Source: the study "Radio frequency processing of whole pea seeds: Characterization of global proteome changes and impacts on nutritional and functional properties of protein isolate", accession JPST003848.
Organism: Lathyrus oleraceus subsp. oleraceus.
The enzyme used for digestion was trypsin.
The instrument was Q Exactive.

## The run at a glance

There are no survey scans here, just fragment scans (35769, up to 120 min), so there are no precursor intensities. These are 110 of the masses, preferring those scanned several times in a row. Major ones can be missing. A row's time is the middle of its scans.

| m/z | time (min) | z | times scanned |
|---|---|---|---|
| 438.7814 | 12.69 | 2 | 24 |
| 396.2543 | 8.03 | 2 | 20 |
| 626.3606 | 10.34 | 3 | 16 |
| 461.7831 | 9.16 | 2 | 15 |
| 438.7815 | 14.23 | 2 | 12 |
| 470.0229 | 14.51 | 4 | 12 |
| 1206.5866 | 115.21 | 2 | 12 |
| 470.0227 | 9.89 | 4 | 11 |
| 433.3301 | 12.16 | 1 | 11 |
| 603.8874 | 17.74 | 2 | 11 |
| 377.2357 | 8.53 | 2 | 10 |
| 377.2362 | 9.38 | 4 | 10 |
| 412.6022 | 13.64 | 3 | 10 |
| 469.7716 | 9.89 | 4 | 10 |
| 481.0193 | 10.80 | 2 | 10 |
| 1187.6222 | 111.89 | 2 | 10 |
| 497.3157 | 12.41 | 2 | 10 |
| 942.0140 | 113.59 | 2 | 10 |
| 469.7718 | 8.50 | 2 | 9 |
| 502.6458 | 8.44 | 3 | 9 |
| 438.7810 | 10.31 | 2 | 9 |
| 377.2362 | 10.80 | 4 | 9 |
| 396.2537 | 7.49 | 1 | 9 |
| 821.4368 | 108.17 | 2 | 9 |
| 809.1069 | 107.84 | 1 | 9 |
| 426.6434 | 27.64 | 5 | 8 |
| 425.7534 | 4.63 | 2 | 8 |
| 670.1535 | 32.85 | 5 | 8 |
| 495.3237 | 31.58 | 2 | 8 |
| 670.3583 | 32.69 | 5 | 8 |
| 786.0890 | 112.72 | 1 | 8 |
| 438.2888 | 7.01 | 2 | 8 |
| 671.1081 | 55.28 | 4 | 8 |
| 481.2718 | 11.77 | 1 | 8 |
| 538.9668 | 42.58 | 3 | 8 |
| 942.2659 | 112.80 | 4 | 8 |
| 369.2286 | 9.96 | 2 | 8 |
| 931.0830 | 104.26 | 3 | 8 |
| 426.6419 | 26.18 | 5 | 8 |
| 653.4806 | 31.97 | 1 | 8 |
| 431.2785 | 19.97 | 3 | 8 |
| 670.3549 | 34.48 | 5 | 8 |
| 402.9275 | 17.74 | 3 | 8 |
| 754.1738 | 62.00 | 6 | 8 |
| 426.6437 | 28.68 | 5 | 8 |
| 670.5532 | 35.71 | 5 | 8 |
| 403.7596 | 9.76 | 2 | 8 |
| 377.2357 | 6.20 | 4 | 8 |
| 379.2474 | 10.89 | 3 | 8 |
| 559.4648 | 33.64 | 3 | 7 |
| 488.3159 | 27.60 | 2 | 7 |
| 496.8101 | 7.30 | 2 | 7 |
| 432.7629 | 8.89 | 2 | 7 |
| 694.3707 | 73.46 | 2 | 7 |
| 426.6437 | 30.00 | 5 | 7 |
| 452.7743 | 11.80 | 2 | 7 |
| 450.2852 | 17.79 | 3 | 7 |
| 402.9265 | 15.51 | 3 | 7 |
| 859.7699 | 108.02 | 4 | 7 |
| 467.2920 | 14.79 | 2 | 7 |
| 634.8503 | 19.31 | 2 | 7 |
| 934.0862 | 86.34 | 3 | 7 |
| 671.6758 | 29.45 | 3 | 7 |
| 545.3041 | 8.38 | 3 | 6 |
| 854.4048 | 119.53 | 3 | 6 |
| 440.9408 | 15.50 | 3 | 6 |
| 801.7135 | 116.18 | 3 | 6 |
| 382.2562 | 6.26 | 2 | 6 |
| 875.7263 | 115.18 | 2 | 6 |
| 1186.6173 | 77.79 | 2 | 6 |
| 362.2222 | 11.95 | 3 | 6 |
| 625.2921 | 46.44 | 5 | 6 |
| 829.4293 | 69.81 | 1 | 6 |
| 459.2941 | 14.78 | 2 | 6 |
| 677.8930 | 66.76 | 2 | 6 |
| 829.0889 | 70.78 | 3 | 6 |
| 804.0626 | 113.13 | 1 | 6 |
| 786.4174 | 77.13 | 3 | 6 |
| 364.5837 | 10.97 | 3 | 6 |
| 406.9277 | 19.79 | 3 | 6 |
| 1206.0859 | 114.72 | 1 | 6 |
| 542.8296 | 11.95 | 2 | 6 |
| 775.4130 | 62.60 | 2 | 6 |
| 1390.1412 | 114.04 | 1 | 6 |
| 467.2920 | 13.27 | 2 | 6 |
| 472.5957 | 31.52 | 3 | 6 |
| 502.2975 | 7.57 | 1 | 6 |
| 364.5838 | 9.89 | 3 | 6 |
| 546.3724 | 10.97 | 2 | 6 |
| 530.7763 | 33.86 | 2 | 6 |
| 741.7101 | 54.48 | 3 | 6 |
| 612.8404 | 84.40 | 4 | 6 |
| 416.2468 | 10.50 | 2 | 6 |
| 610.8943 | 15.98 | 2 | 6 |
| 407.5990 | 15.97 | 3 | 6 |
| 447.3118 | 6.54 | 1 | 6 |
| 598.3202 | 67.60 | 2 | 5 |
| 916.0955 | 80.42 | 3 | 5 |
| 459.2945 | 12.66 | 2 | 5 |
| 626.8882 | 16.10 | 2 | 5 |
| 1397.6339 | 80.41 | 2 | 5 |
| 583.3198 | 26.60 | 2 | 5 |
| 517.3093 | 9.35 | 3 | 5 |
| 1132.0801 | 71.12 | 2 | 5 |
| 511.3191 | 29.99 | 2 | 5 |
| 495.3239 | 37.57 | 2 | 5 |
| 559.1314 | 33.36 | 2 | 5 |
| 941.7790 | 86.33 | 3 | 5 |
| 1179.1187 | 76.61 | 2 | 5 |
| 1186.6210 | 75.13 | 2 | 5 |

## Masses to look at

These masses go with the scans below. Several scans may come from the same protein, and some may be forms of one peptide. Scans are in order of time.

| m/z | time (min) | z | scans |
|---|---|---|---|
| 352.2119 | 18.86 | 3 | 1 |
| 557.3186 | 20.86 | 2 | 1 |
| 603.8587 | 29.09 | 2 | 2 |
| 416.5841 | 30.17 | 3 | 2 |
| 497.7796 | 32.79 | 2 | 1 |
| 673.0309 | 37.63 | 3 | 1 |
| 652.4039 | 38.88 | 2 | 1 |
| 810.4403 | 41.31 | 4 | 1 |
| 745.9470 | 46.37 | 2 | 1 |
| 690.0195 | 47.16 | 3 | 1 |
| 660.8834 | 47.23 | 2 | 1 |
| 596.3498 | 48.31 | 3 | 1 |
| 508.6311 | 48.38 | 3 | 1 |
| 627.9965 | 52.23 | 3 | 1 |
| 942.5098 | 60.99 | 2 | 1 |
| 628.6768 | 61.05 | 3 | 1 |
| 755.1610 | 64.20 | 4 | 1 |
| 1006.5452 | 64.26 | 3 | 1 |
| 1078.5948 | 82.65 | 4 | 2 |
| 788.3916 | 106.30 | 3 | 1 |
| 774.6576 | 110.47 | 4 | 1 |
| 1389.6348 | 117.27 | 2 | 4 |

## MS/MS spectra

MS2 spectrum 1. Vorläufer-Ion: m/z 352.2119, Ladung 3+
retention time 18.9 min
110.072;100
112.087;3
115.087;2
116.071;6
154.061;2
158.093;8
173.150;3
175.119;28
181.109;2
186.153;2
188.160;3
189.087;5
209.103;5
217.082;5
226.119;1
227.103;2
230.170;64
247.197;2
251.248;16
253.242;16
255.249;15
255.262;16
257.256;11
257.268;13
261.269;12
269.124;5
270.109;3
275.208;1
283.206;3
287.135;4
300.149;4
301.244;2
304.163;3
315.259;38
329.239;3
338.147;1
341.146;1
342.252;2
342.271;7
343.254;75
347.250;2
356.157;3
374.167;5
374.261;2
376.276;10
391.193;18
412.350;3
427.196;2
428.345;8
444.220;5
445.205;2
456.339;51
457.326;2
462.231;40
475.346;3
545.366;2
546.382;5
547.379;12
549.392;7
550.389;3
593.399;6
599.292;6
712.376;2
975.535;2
Rank 1: [TMT6plex]-ILHASER, probability 99%
Explained peaks: imm H 110.072, imm R-NH3 112.087, y1-NH3 158.093, y1 175.119, int. HA-CO 181.109, int. SE-CO 189.087, int. HA 209.103, int. SE 217.082, intact tag 230.170, y2-NH3 287.135, y5 2+ 300.149, y2 304.163, a1 315.259, b1 343.254, y3-NH3 374.167, y3 391.193, a2 428.345, y4-H2O 444.220, y4-NH3 445.205, b2 456.339, y4 462.231, b3 593.399, y5 599.292, y6 712.376

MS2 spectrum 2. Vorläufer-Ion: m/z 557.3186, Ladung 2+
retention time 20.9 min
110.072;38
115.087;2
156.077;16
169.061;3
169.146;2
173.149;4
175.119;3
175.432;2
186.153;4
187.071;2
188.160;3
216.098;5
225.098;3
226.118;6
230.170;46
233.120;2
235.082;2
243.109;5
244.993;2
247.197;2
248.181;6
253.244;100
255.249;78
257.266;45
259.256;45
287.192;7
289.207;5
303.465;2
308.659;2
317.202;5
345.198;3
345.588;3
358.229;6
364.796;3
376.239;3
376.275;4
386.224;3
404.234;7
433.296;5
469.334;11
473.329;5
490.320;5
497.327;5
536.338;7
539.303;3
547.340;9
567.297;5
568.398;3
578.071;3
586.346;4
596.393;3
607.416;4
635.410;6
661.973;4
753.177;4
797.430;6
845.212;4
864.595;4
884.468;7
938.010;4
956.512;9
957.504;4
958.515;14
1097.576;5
Rank 1: [TMT6plex]-SSYGGGK[TMT6plex], probability 85%
Explained peaks: intact tag 230.170, a1 289.207, b1 317.202, a2 376.239, y1 376.275, b2-H2O 386.224, b2 404.234, y2 433.296, y3 490.320, a3 539.303, y4 547.340, b3 567.297, y6 797.430

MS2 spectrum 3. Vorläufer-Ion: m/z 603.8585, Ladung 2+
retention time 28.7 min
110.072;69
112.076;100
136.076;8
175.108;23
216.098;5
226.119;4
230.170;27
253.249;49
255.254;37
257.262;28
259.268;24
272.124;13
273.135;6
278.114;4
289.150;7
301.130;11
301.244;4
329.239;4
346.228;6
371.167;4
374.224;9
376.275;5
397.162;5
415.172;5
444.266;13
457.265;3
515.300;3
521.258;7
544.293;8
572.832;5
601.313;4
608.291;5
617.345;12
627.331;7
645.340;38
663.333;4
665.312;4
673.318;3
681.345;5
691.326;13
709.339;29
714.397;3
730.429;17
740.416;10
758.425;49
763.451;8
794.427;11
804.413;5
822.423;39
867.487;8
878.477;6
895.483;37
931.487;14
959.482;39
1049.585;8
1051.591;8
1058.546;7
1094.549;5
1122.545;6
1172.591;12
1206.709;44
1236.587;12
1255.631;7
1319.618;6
Rank 1: [TMT6plex]-VDASGTAK[TMT6plex], probability 90%
Explained peaks: intact tag 230.170, a1 301.244, b1 329.239, y1 376.275, b2 444.266, b3 515.300, y6 763.451, y7 878.477, precursor 1206.709

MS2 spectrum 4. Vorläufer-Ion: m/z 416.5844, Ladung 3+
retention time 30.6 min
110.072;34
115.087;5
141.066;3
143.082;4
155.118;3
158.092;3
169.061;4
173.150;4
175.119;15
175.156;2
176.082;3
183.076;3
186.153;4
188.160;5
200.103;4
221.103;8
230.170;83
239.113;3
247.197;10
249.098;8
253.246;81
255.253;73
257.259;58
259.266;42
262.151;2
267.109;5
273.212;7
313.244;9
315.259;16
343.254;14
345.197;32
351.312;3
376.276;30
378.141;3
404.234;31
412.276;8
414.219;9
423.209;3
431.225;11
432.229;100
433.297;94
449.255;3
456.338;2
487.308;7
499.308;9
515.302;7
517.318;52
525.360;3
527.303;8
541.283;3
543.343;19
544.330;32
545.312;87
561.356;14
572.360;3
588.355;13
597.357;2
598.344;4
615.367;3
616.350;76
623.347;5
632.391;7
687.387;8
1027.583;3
Rank 1: [TMT6plex]-DSIAAQGK[TMT6plex], probability 99%
Explained peaks: int. AA-CO 115.087, int. AA 143.082, int. AQ 200.103, intact tag 230.170, b1 345.197, y1 376.276, a2 404.234, b2-H2O 414.219, b2 432.229, y2 433.297, a3 517.318, b3-H2O 527.303, y3-H2O 543.343, y3-NH3 544.330, b3 545.312, y3 561.356, a4 588.355, b4-H2O 598.344, y4-NH3 615.367, b4 616.350, y4 632.391, b5 687.387

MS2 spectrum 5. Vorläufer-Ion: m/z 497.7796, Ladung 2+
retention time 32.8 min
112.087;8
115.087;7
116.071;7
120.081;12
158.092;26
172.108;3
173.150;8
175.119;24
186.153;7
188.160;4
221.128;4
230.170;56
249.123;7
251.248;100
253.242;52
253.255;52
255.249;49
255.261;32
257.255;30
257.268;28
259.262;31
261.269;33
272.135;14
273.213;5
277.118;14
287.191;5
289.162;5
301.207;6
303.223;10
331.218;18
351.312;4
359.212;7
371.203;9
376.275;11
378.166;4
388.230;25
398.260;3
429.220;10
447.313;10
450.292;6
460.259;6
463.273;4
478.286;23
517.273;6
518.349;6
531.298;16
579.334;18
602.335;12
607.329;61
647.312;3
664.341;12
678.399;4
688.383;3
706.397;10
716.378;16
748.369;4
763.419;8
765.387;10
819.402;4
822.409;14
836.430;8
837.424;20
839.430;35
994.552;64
Rank 1: [TMT6plex]-TFEVGGR, probability 99%
Explained peaks: imm R-NH3 112.087, imm F 120.081, y1-NH3 158.092, y1 175.119, intact tag 230.170, y3-NH3 272.135, y3 289.162, a1 303.223, b1 331.218, y4-NH3 371.203, y4 388.230, a2 450.292, b2 478.286, y5 517.273, a3 579.334, b3 607.329, y6-NH3 647.312, y6 664.341, a4 678.399, b4-H2O 688.383, b4 706.397, b5 763.419, precursor 994.552

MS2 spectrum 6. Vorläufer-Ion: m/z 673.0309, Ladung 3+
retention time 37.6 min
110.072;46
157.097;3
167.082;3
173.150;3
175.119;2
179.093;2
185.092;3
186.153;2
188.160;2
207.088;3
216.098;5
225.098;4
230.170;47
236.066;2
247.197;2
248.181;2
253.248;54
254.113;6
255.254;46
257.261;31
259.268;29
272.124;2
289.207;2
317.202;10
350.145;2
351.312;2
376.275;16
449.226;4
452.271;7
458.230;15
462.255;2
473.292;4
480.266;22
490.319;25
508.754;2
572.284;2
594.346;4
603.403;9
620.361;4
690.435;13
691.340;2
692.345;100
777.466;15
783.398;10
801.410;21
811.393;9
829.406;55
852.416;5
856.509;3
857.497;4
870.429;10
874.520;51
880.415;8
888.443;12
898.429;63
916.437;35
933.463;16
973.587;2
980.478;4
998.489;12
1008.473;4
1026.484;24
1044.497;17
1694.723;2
Rank 1: [TMT6plex]-SYPDHSQVPSSINK[TMT6plex], probability 99%
Explained peaks: imm H 110.072, int. PS-CO 157.097, int. PS-H2O 167.082, int. PS 185.092, int. HS-H2O 207.088, int. SQ 216.098, int. HS 225.098, intact tag 230.170, int. PSS-H2O 254.113, int. PSS 272.124, a1 289.207, b1 317.202, int. PDH 350.145, y1 376.275, a2 452.271, b2-H2O 462.255, y2-NH3 473.292, b2 480.266, y2 490.319, b8 2+ 572.284, y3 603.403, y4 690.435, b4 692.345, y5 777.466, a5 801.410, b5-H2O 811.393, b5 829.406, y6-H2O 856.509, y6-NH3 857.497, y6 874.520, a6 888.443, b6-H2O 898.429, b6 916.437, y7 973.587, b7-H2O 1026.484, b7 1044.497

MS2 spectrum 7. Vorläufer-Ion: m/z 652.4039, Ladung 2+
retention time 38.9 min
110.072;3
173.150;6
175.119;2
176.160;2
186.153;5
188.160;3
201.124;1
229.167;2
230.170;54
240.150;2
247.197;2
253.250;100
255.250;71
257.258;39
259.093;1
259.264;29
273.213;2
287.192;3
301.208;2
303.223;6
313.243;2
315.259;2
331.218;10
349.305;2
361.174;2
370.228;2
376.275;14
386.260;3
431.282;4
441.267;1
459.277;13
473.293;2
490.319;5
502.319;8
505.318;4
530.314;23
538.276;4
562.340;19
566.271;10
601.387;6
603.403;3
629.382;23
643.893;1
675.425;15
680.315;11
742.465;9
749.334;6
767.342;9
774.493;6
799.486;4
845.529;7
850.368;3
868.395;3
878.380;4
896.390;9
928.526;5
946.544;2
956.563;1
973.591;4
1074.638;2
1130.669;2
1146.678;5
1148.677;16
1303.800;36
Rank 1: [TMT6plex]-TQAVLGEK[TMT6plex], probability 99%
Explained peaks: intact tag 230.170, a1 303.223, b1 331.218, y1 376.275, a2 431.282, b2-H2O 441.267, b2 459.277, a3 502.319, y2 505.318, b3 530.314, y3 562.340, a4 601.387, b4 629.382, precursor-NH3 2+ 643.893, y4 675.425, b5 742.465, y5 774.493, b6 799.486, y6 845.529, b7 928.526, y7-NH3 956.563, y7 973.591, precursor 1303.800

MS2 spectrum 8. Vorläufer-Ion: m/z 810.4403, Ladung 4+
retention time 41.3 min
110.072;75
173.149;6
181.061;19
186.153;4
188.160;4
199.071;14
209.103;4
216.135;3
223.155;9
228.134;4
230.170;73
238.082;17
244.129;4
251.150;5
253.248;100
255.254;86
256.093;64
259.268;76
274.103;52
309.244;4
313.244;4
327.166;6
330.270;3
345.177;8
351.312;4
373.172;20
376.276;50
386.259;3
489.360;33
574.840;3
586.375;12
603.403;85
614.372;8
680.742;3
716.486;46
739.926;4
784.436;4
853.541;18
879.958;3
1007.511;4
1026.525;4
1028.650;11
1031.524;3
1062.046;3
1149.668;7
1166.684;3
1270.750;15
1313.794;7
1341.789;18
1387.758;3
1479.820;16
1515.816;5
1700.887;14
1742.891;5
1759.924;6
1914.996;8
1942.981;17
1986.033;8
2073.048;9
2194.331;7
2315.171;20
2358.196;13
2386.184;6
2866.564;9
Rank 1: [Acetyl]-SSGVANNEEDK[TMT6plex]K[TMT6plex]PTDQGGAHINLK[TMT6plex], probability 90%
Explained peaks: imm H 110.072, b2-H2O 199.071, int. AH 209.103, int. HI-CO 223.155, int. IN 228.134, intact tag 230.170, int. SGV 244.129, int. HI 251.150, b3-H2O 256.093, b3 274.103, a4 345.177, b4 373.172, y1 376.276, y2 489.360, y3-NH3 586.375, y3 603.403, y4 716.486, y5 853.541, y9-NH3 1149.668, y9 1166.684, y12 1479.820, b12-NH3 1742.891, b12 1759.924, b15 2073.048, y14 2194.331, b18 2315.171, a19 2358.196, b19 2386.184, y20 2866.564

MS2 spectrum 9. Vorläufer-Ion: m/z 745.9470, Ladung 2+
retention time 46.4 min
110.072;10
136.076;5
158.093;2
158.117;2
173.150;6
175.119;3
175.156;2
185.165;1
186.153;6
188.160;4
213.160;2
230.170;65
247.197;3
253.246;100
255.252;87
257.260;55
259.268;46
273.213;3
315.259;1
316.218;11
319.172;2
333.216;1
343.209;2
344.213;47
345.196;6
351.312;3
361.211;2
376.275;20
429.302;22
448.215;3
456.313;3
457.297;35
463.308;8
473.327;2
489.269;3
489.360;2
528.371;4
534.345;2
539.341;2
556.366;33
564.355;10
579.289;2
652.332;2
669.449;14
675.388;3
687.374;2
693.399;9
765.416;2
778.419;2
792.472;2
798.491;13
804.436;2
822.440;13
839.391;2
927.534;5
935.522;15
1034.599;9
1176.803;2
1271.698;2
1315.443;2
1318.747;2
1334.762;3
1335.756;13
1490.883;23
Rank 1: [TMT6plex]-NIVIEETSK[TMT6plex], probability 99%
Explained peaks: intact tag 230.170, a1 316.218, b1 344.213, y1 376.275, a2 429.302, b2 457.297, y2 463.308, a3 528.371, b3-NH3 539.341, b3 556.366, y3 564.355, b4 669.449, y4-H2O 675.388, y4 693.399, b5 798.491, y5-H2O 804.436, y5 822.440, b6 927.534, y6 935.522, y7 1034.599, precursor 1490.883

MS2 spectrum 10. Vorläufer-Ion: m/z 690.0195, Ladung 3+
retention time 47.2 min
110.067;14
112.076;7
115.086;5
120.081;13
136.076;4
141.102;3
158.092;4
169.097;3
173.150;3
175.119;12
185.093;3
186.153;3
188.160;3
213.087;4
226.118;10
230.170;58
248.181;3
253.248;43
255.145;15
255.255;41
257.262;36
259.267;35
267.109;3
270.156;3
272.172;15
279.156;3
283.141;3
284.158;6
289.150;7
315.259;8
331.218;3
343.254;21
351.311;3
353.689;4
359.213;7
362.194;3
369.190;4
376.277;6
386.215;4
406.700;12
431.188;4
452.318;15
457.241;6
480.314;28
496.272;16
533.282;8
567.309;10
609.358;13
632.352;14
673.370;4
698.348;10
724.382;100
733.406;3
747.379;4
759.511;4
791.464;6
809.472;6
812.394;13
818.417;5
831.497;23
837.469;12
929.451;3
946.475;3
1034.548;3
Rank 1: not identified

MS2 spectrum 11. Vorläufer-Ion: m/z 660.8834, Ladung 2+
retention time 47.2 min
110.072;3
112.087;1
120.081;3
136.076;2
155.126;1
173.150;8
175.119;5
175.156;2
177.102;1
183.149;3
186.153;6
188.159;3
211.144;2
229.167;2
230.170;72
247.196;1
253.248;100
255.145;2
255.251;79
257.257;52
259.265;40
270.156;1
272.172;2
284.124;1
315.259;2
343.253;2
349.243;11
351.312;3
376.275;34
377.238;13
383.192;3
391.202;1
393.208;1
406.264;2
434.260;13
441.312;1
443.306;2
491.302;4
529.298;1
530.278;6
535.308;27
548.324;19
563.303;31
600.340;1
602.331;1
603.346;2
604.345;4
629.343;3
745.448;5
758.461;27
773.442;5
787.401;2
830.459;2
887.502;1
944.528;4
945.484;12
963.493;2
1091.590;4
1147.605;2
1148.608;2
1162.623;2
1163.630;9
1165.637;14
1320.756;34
Rank 1: [TMT6plex]-FGEPIGDK[TMT6plex], probability 99%
Explained peaks: imm F 120.081, intact tag 230.170, int. GEP 284.124, a1 349.243, y1 376.275, b1 377.238, int. PIGD 383.192, a2 406.264, b2 434.260, y2 491.302, a3 535.308, y3 548.324, b3 563.303, a5 745.448, y5 758.461, b5 773.442, b6 830.459, y6 887.502, y7 944.528, b7 945.484, precursor 1320.756

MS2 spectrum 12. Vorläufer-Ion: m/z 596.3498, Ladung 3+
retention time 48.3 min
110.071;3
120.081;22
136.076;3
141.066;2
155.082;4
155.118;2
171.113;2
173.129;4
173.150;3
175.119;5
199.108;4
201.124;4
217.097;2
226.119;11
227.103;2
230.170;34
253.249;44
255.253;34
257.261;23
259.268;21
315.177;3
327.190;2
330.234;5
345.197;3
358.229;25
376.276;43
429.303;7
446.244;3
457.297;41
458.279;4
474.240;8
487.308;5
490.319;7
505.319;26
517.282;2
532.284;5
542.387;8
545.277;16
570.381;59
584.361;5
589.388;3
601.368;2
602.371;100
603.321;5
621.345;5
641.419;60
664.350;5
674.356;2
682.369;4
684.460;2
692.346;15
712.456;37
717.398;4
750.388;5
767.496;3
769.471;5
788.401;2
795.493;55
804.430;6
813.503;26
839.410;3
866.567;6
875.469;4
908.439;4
Rank 1: [TMT6plex]-QVIAATVASDPEK[TMT6plex], probability 99%
Explained peaks: int. VA 171.113, int. TV-CO 173.129, int. PE-CO 199.108, int. TV 201.124, int. PE 227.103, intact tag 230.170, a1 330.234, b1 358.229, y1 376.276, a2 429.303, b2 457.297, y2-H2O 487.308, y2 505.319, a3 542.387, b3 570.381, y3-H2O 584.361, y3 602.371, b4 641.419, a5 684.460, b5 712.456, y4 717.398, b6-H2O 795.493, y5 804.430, b6 813.503, y6 875.469

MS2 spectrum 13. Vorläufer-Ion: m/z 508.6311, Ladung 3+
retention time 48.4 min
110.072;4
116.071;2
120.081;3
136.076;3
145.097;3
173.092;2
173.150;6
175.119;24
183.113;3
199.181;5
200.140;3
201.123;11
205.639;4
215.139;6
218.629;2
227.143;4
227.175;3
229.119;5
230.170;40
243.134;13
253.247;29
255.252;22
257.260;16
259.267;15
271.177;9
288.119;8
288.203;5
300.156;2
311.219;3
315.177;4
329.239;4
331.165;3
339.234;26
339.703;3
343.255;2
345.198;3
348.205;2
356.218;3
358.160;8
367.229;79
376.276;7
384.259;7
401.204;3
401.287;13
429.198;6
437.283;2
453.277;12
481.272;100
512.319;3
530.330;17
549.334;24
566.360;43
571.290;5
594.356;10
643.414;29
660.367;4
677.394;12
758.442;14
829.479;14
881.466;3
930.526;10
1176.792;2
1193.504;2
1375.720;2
Rank 1: [TMT6plex]-HNITADIELIR, probability 99%
Explained peaks: imm H 110.072, int. TA-CO 145.097, int. TA 173.092, y1 175.119, int. LI-CO 199.181, int. DI-CO 201.123, int. IT 215.139, int. LI 227.175, int. DI 229.119, intact tag 230.170, int. IE 243.134, y2-NH3 271.177, int. TAD 288.119, y2 288.203, int. ADI 300.156, a1 339.234, b4 2+ 348.205, int. IEL 356.218, int. DIE 358.160, b1 367.229, y3-NH3 384.259, int. ITAD 401.204, y3 401.287, int. ADIE 429.198, a2 453.277, b2 481.272, y4-H2O 512.319, y4 530.330, a3 566.360, b3 594.356, y5 643.414, b4-H2O 677.394, y6 758.442, y7 829.479, b6 881.466, y8 930.526

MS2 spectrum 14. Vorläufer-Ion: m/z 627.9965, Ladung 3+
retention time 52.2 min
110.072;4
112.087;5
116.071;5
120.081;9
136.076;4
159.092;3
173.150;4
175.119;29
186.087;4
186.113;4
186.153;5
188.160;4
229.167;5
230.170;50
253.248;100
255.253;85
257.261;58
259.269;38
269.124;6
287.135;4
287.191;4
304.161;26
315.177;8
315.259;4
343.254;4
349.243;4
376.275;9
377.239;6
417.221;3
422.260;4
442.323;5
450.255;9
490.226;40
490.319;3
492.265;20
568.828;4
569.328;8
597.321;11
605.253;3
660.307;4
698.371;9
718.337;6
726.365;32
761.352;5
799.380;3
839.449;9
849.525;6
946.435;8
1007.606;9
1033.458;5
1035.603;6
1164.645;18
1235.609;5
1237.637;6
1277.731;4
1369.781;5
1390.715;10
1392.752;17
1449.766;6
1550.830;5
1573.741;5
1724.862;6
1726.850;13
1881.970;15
Rank 1: [TMT6plex]-FDK[TMT6plex]WELDGEER, probability 99%
Explained peaks: imm R-NH3 112.087, imm F 120.081, imm W 159.092, y1 175.119, intact tag 230.170, y2-NH3 287.135, y2 304.161, a1 349.243, b1 377.239, y4 490.226, b2 492.265, y5 605.253, y6 718.337, b3 849.525, a4 1007.606, y8 1033.458, b4 1035.603, b5 1164.645, b6 1277.731, y9 1390.715, b7 1392.752, b8 1449.766, precursor 1881.970

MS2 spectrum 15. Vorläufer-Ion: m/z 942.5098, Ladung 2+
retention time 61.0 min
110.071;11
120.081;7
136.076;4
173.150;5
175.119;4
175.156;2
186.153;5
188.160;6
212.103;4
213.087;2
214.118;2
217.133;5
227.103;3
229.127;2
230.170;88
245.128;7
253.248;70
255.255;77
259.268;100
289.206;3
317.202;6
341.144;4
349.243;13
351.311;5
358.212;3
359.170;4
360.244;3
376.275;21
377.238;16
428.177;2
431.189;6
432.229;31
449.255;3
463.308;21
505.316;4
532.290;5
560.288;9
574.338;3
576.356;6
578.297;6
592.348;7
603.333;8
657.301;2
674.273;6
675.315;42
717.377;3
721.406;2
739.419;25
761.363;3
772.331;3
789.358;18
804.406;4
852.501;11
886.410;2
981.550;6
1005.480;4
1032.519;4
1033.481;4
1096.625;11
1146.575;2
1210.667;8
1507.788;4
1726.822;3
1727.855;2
Rank 1: [TMT6plex]-FPENSVELYAEK[TMT6plex], probability 99%
Explained peaks: imm F 120.081, imm Y 136.076, intact tag 230.170, a1 349.243, y1 376.275, b1 377.238, y2 505.316, y3 576.356, b3 603.333, b4 717.377, y4-H2O 721.406, y4 739.419, b5 804.406, y5 852.501, y6 981.550, b7 1032.519, y11 1507.788
Probably co-isolated: [TMT6plex]-SDQDNPFIFESK[TMT6plex] (2+), giving b2 432.229, y2 463.308, b3 560.288, y3 592.348, b4 675.315, b5 789.358, b6 886.410, b7 1033.481, y7 1096.625, y8 1210.667

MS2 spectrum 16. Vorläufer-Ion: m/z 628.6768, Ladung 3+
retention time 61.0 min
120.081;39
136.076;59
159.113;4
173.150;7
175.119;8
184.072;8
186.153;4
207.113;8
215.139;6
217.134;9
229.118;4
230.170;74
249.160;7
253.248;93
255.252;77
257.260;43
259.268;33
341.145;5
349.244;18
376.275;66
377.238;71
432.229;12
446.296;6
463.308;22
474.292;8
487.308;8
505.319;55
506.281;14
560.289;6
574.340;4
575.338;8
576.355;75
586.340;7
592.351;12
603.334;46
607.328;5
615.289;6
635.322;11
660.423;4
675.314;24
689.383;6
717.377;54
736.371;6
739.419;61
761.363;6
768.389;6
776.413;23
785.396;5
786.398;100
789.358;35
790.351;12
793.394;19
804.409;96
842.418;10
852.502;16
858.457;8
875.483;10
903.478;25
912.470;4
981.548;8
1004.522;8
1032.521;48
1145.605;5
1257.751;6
Same neutral mass as scan 15, at another charge and at about the same time. Recurring here: scan 15's b5, b7, y1, y2, y3, y4, y5 and y6.
Rank 1: [TMT6plex]-FPENSVELYAEK[TMT6plex], probability 99%
Explained peaks: imm F 120.081, imm Y 136.076, int. VE 229.118, intact tag 230.170, int. PEN 341.145, a1 349.244, y1 376.275, b1 377.238, a2 446.296, b2 474.292, y2-H2O 487.308, y2 505.319, a3 575.338, y3 576.355, b3 603.334, a4 689.383, b4 717.377, y4 739.419, a5 776.413, b5-H2O 786.398, b5 804.409, y5 852.502, a6 875.483, b6 903.478, y6 981.548, a7 1004.522, b7 1032.521, b8 1145.605
Probably co-isolated: [TMT6plex]-SDQDNPFIFESK[TMT6plex] (3+), giving b2 432.229, y2 463.308, b3 560.289, y3 592.351, b4 675.314, b5 789.358

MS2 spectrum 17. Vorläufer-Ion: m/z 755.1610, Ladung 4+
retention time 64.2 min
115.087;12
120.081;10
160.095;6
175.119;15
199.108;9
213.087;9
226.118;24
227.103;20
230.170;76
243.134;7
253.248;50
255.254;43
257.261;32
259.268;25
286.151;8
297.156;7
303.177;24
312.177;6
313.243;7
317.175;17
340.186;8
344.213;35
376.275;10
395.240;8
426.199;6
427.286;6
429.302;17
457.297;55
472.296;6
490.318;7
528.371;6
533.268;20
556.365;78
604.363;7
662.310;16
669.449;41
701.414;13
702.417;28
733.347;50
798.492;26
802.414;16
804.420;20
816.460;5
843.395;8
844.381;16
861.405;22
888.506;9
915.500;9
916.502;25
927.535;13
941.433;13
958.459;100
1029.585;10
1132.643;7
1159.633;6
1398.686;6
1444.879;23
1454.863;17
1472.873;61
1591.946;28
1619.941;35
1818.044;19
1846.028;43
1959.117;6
Compared with scan 9, this peptide measures about 1526.74 Da heavier. Recurring here: scan 9's b1, b2, b3, b4, b5 and b6.
Rank 1: [TMT6plex]-NIVIEETSK[TMT6plex]FPELTPQAETEQR, probability 99%
Explained peaks: imm F 120.081, y1 175.119, int. TP 199.108, int. PQ 226.118, int. PE 227.103, intact tag 230.170, int. IE 243.134, y2-NH3 286.151, int. PQA 297.156, y2 303.177, int. PEL 340.186, b1 344.213, int. PQAE 426.199, a2 429.302, b2 457.297, a3 528.371, y4 533.268, b3 556.365, y5 662.310, b4 669.449, y6 733.347, b5 798.492, y7-H2O 843.395, y7-NH3 844.381, y7 861.405, b6 927.535, y8-NH3 941.433, y8 958.459, y12 1398.686, a9 1444.879, b9-H2O 1454.863, b9 1472.873, a10 1591.946, b10 1619.941, a12 1818.044, b12 1846.028, b13 1959.117
Probably co-isolated: [TMT6plex]-IESEGGLIETWNPNNK[TMT6plex] (3+), giving y1 376.275, b2 472.296, y2 490.318, y3 604.363, y4 701.414, b6 802.414, b7 915.500

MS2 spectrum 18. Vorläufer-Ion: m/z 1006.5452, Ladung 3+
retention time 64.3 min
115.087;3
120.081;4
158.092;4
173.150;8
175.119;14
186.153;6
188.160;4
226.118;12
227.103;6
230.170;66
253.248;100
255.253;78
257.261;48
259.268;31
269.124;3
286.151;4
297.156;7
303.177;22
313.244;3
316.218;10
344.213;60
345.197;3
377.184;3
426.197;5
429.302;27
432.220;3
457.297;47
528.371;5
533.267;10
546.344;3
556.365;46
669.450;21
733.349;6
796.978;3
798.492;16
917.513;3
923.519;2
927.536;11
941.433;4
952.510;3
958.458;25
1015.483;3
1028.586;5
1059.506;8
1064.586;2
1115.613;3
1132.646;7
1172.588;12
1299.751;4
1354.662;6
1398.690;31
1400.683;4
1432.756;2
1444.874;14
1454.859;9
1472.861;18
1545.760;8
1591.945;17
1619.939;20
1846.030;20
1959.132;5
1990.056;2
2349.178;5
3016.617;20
The same neutral mass as scan 17, at another charge and at about the same time. Recurring here: scan 17's b12, b13, y1, y2, y4, y6, y8 and y12.
Rank 1: [TMT6plex]-NIVIEETSK[TMT6plex]FPELTPQAETEQR, probability 99%
Explained peaks: imm F 120.081, y1-NH3 158.092, y1 175.119, int. PQ 226.118, int. PE 227.103, intact tag 230.170, y2-NH3 286.151, int. PQA 297.156, y2 303.177, a1 316.218, b1 344.213, int. PQAE 426.197, a2 429.302, y3 432.220, b2 457.297, a3 528.371, y4 533.267, int. TSK[TMT6plex] 546.344, b3 556.365, b4 669.450, y6 733.349, b5 798.492, b12 2+ 923.519, b6 927.536, y8-NH3 941.433, y8 958.458, b7 1028.586, y9 1059.506, b8 1115.613, y10 1172.588, y12 1398.690, a9 1444.874, b9-H2O 1454.859, b9 1472.861, y13 1545.760, a10 1591.945, b10 1619.939, b12 1846.030, b13 1959.132, y15 1990.056, y18 2349.178

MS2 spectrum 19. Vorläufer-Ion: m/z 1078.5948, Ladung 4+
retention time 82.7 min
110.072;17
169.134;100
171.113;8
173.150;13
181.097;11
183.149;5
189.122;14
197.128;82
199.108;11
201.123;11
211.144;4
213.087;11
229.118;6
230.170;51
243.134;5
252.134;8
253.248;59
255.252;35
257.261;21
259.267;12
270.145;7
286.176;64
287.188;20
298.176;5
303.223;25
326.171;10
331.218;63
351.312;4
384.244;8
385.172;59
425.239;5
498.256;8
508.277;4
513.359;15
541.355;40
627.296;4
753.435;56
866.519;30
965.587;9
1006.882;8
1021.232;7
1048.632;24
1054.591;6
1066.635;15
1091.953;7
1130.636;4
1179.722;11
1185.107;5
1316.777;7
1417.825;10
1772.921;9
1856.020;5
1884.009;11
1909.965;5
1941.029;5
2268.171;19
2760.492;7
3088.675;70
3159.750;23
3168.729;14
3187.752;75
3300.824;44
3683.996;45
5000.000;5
Rank 1: [TMT6plex]-TPLPDIVTIHTPK[TMT6plex]EEEEYRPAAAAVLPTADIEVPVA, probability 90%
Explained peaks: imm H 110.072, int. VP-CO 169.134, y2-H2O 171.113, int. TP-H2O 181.097, int. PL-CO 183.149, y2 189.122, int. VP 197.128, int. TP 199.108, int. VT 201.123, int. PL 211.144, int. PD 213.087, int. DI 229.118, intact tag 230.170, int. IE 243.134, int. PTA-H2O 252.134, int. PTA 270.145, y3 286.176, a1 303.223, int. LPD 326.171, b1 331.218, int. PTAD 385.172, int. PDIV 425.239, int. PTADI 498.256, a3 513.359, b3 541.355, int. PTADIE 627.296, b5 753.435, b6 866.519, b7 965.587, b8-H2O 1048.632, b8 1066.635, b9 1179.722, b10 1316.777, b11 1417.825, b24 3088.675, a25 3159.750, b25 3187.752, b26 3300.824

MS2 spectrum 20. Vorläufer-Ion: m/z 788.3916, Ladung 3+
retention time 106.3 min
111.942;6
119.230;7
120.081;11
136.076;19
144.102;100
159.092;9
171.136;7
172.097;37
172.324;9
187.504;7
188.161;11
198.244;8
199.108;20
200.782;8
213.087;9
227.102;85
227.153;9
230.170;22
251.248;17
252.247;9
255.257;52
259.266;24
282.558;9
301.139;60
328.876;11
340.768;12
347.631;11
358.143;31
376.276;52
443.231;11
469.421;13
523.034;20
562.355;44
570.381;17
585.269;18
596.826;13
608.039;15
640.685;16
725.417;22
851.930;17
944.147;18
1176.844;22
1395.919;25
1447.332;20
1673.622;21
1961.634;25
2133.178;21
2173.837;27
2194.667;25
Rank 1: unknown

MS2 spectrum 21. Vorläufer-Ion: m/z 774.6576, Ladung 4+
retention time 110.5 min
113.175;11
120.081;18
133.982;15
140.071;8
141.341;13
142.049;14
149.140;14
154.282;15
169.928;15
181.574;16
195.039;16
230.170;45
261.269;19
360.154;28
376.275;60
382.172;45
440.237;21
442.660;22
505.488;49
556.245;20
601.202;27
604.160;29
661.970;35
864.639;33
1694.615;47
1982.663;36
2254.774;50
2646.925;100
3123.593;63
Rank 1: no reliable match

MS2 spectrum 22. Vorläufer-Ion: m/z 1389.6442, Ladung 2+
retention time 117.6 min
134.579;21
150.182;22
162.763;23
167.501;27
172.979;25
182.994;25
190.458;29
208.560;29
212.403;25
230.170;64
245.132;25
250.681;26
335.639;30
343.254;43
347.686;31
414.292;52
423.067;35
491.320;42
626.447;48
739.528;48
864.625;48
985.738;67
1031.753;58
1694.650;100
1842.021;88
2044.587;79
Rank 1: not identified

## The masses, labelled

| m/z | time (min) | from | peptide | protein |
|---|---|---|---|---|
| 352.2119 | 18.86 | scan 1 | [TMT6plex]-ILHASER | Sucrose-phosphatase (A0A9D4W606) |
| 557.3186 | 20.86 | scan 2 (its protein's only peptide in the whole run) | [TMT6plex]-SSYGGGK[TMT6plex] | RNA helicase (A0A9D4WP50) (rests on one peptide) |
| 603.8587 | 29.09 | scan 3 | [TMT6plex]-VDASGTAK[TMT6plex] | 4-hydroxy-tetrahydrodipicolinate reductase (A0A9D4XFA7) |
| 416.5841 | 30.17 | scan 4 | [TMT6plex]-DSIAAQGK[TMT6plex] | 40s ribosomal protein L44e (A0A9D4ZUE3) |
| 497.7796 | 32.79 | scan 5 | [TMT6plex]-TFEVGGR | 4-hydroxy-tetrahydrodipicolinate reductase (A0A9D4XFA7) |
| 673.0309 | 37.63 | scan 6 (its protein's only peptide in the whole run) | [TMT6plex]-SYPDHSQVPSSINK[TMT6plex] | Uncharacterized protein (A0A9D4VJ70) (rests on one peptide) |
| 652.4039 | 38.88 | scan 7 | [TMT6plex]-TQAVLGEK[TMT6plex] | 40S ribosomal protein S3-3, variant 2 (A0A9D4W8Y6) |
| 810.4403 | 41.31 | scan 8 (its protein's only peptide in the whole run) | [Acetyl]-SSGVANNEEDK[TMT6plex]K[TMT6plex]PTDQGGAHINLK[TMT6plex] | Small ubiquitin- modifier 1 (A0A9D5AKP3) (rests on one peptide) |
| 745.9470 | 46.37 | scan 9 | [TMT6plex]-NIVIEETSK[TMT6plex] | Sucrose-phosphatase (A0A9D4W606) |
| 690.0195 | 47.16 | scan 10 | no label | - |
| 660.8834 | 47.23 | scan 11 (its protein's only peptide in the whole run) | [TMT6plex]-FGEPIGDK[TMT6plex] | CAF17 C-terminal domain-containing protein (A0A9D5GW63) (rests on one peptide) |
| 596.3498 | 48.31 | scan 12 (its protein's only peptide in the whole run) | [TMT6plex]-QVIAATVASDPEK[TMT6plex] | Ubiquitin thioesterase OTU (A0A9D5B7N9) (rests on one peptide) |
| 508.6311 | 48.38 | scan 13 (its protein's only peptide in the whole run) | [TMT6plex]-HNITADIELIR | Cinnamoyl-Coa reductase (A0A9D4VK91) (rests on one peptide) |
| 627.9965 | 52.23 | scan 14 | [TMT6plex]-FDK[TMT6plex]WELDGEER | Sucrose-phosphatase (A0A9D4W606) |
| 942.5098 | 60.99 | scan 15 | [TMT6plex]-FPENSVELYAEK[TMT6plex] | 40S ribosomal protein S3-3, variant 2 (A0A9D4W8Y6) |
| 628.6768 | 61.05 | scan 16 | [TMT6plex]-FPENSVELYAEK[TMT6plex] | 40S ribosomal protein S3-3, variant 2 (A0A9D4W8Y6) |
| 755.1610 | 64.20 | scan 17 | [TMT6plex]-NIVIEETSK[TMT6plex]FPELTPQAETEQR | Sucrose-phosphatase (A0A9D4W606) |
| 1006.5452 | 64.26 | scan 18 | [TMT6plex]-NIVIEETSK[TMT6plex]FPELTPQAETEQR | Sucrose-phosphatase (A0A9D4W606) |
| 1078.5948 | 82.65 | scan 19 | [TMT6plex]-TPLPDIVTIHTPK[TMT6plex]EEEEYRPAAAAVLPTADIEVPVA | a variant or close relative of 40S ribosomal protein S3-3, variant 2 (A0A9D4W8Y6) |
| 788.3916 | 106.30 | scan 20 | no label | - |
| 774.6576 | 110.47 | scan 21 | no label | - |
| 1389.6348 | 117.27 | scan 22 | no label | - |

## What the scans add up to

- Scans 1, 9, 14, 17 and 18: 4 peptides of Sucrose-phosphatase (KIW84_062492, A0A9D4W606). These scans cover residues 105-126, 241-247 and 373-383 of its 419 residues.
- Scans 3 and 5: 2 peptides of 4-hydroxy-tetrahydrodipicolinate reductase (KIW84_042735, A0A9D4XFA7). These scans cover residues 110-116 and 232-239 of its 344 residues.
- Scans 7, 15, 16 and 19: 3 peptides of 40S ribosomal protein S3-3, variant 2 (KIW84_063434, A0A9D4W8Y6) or of its close relatives.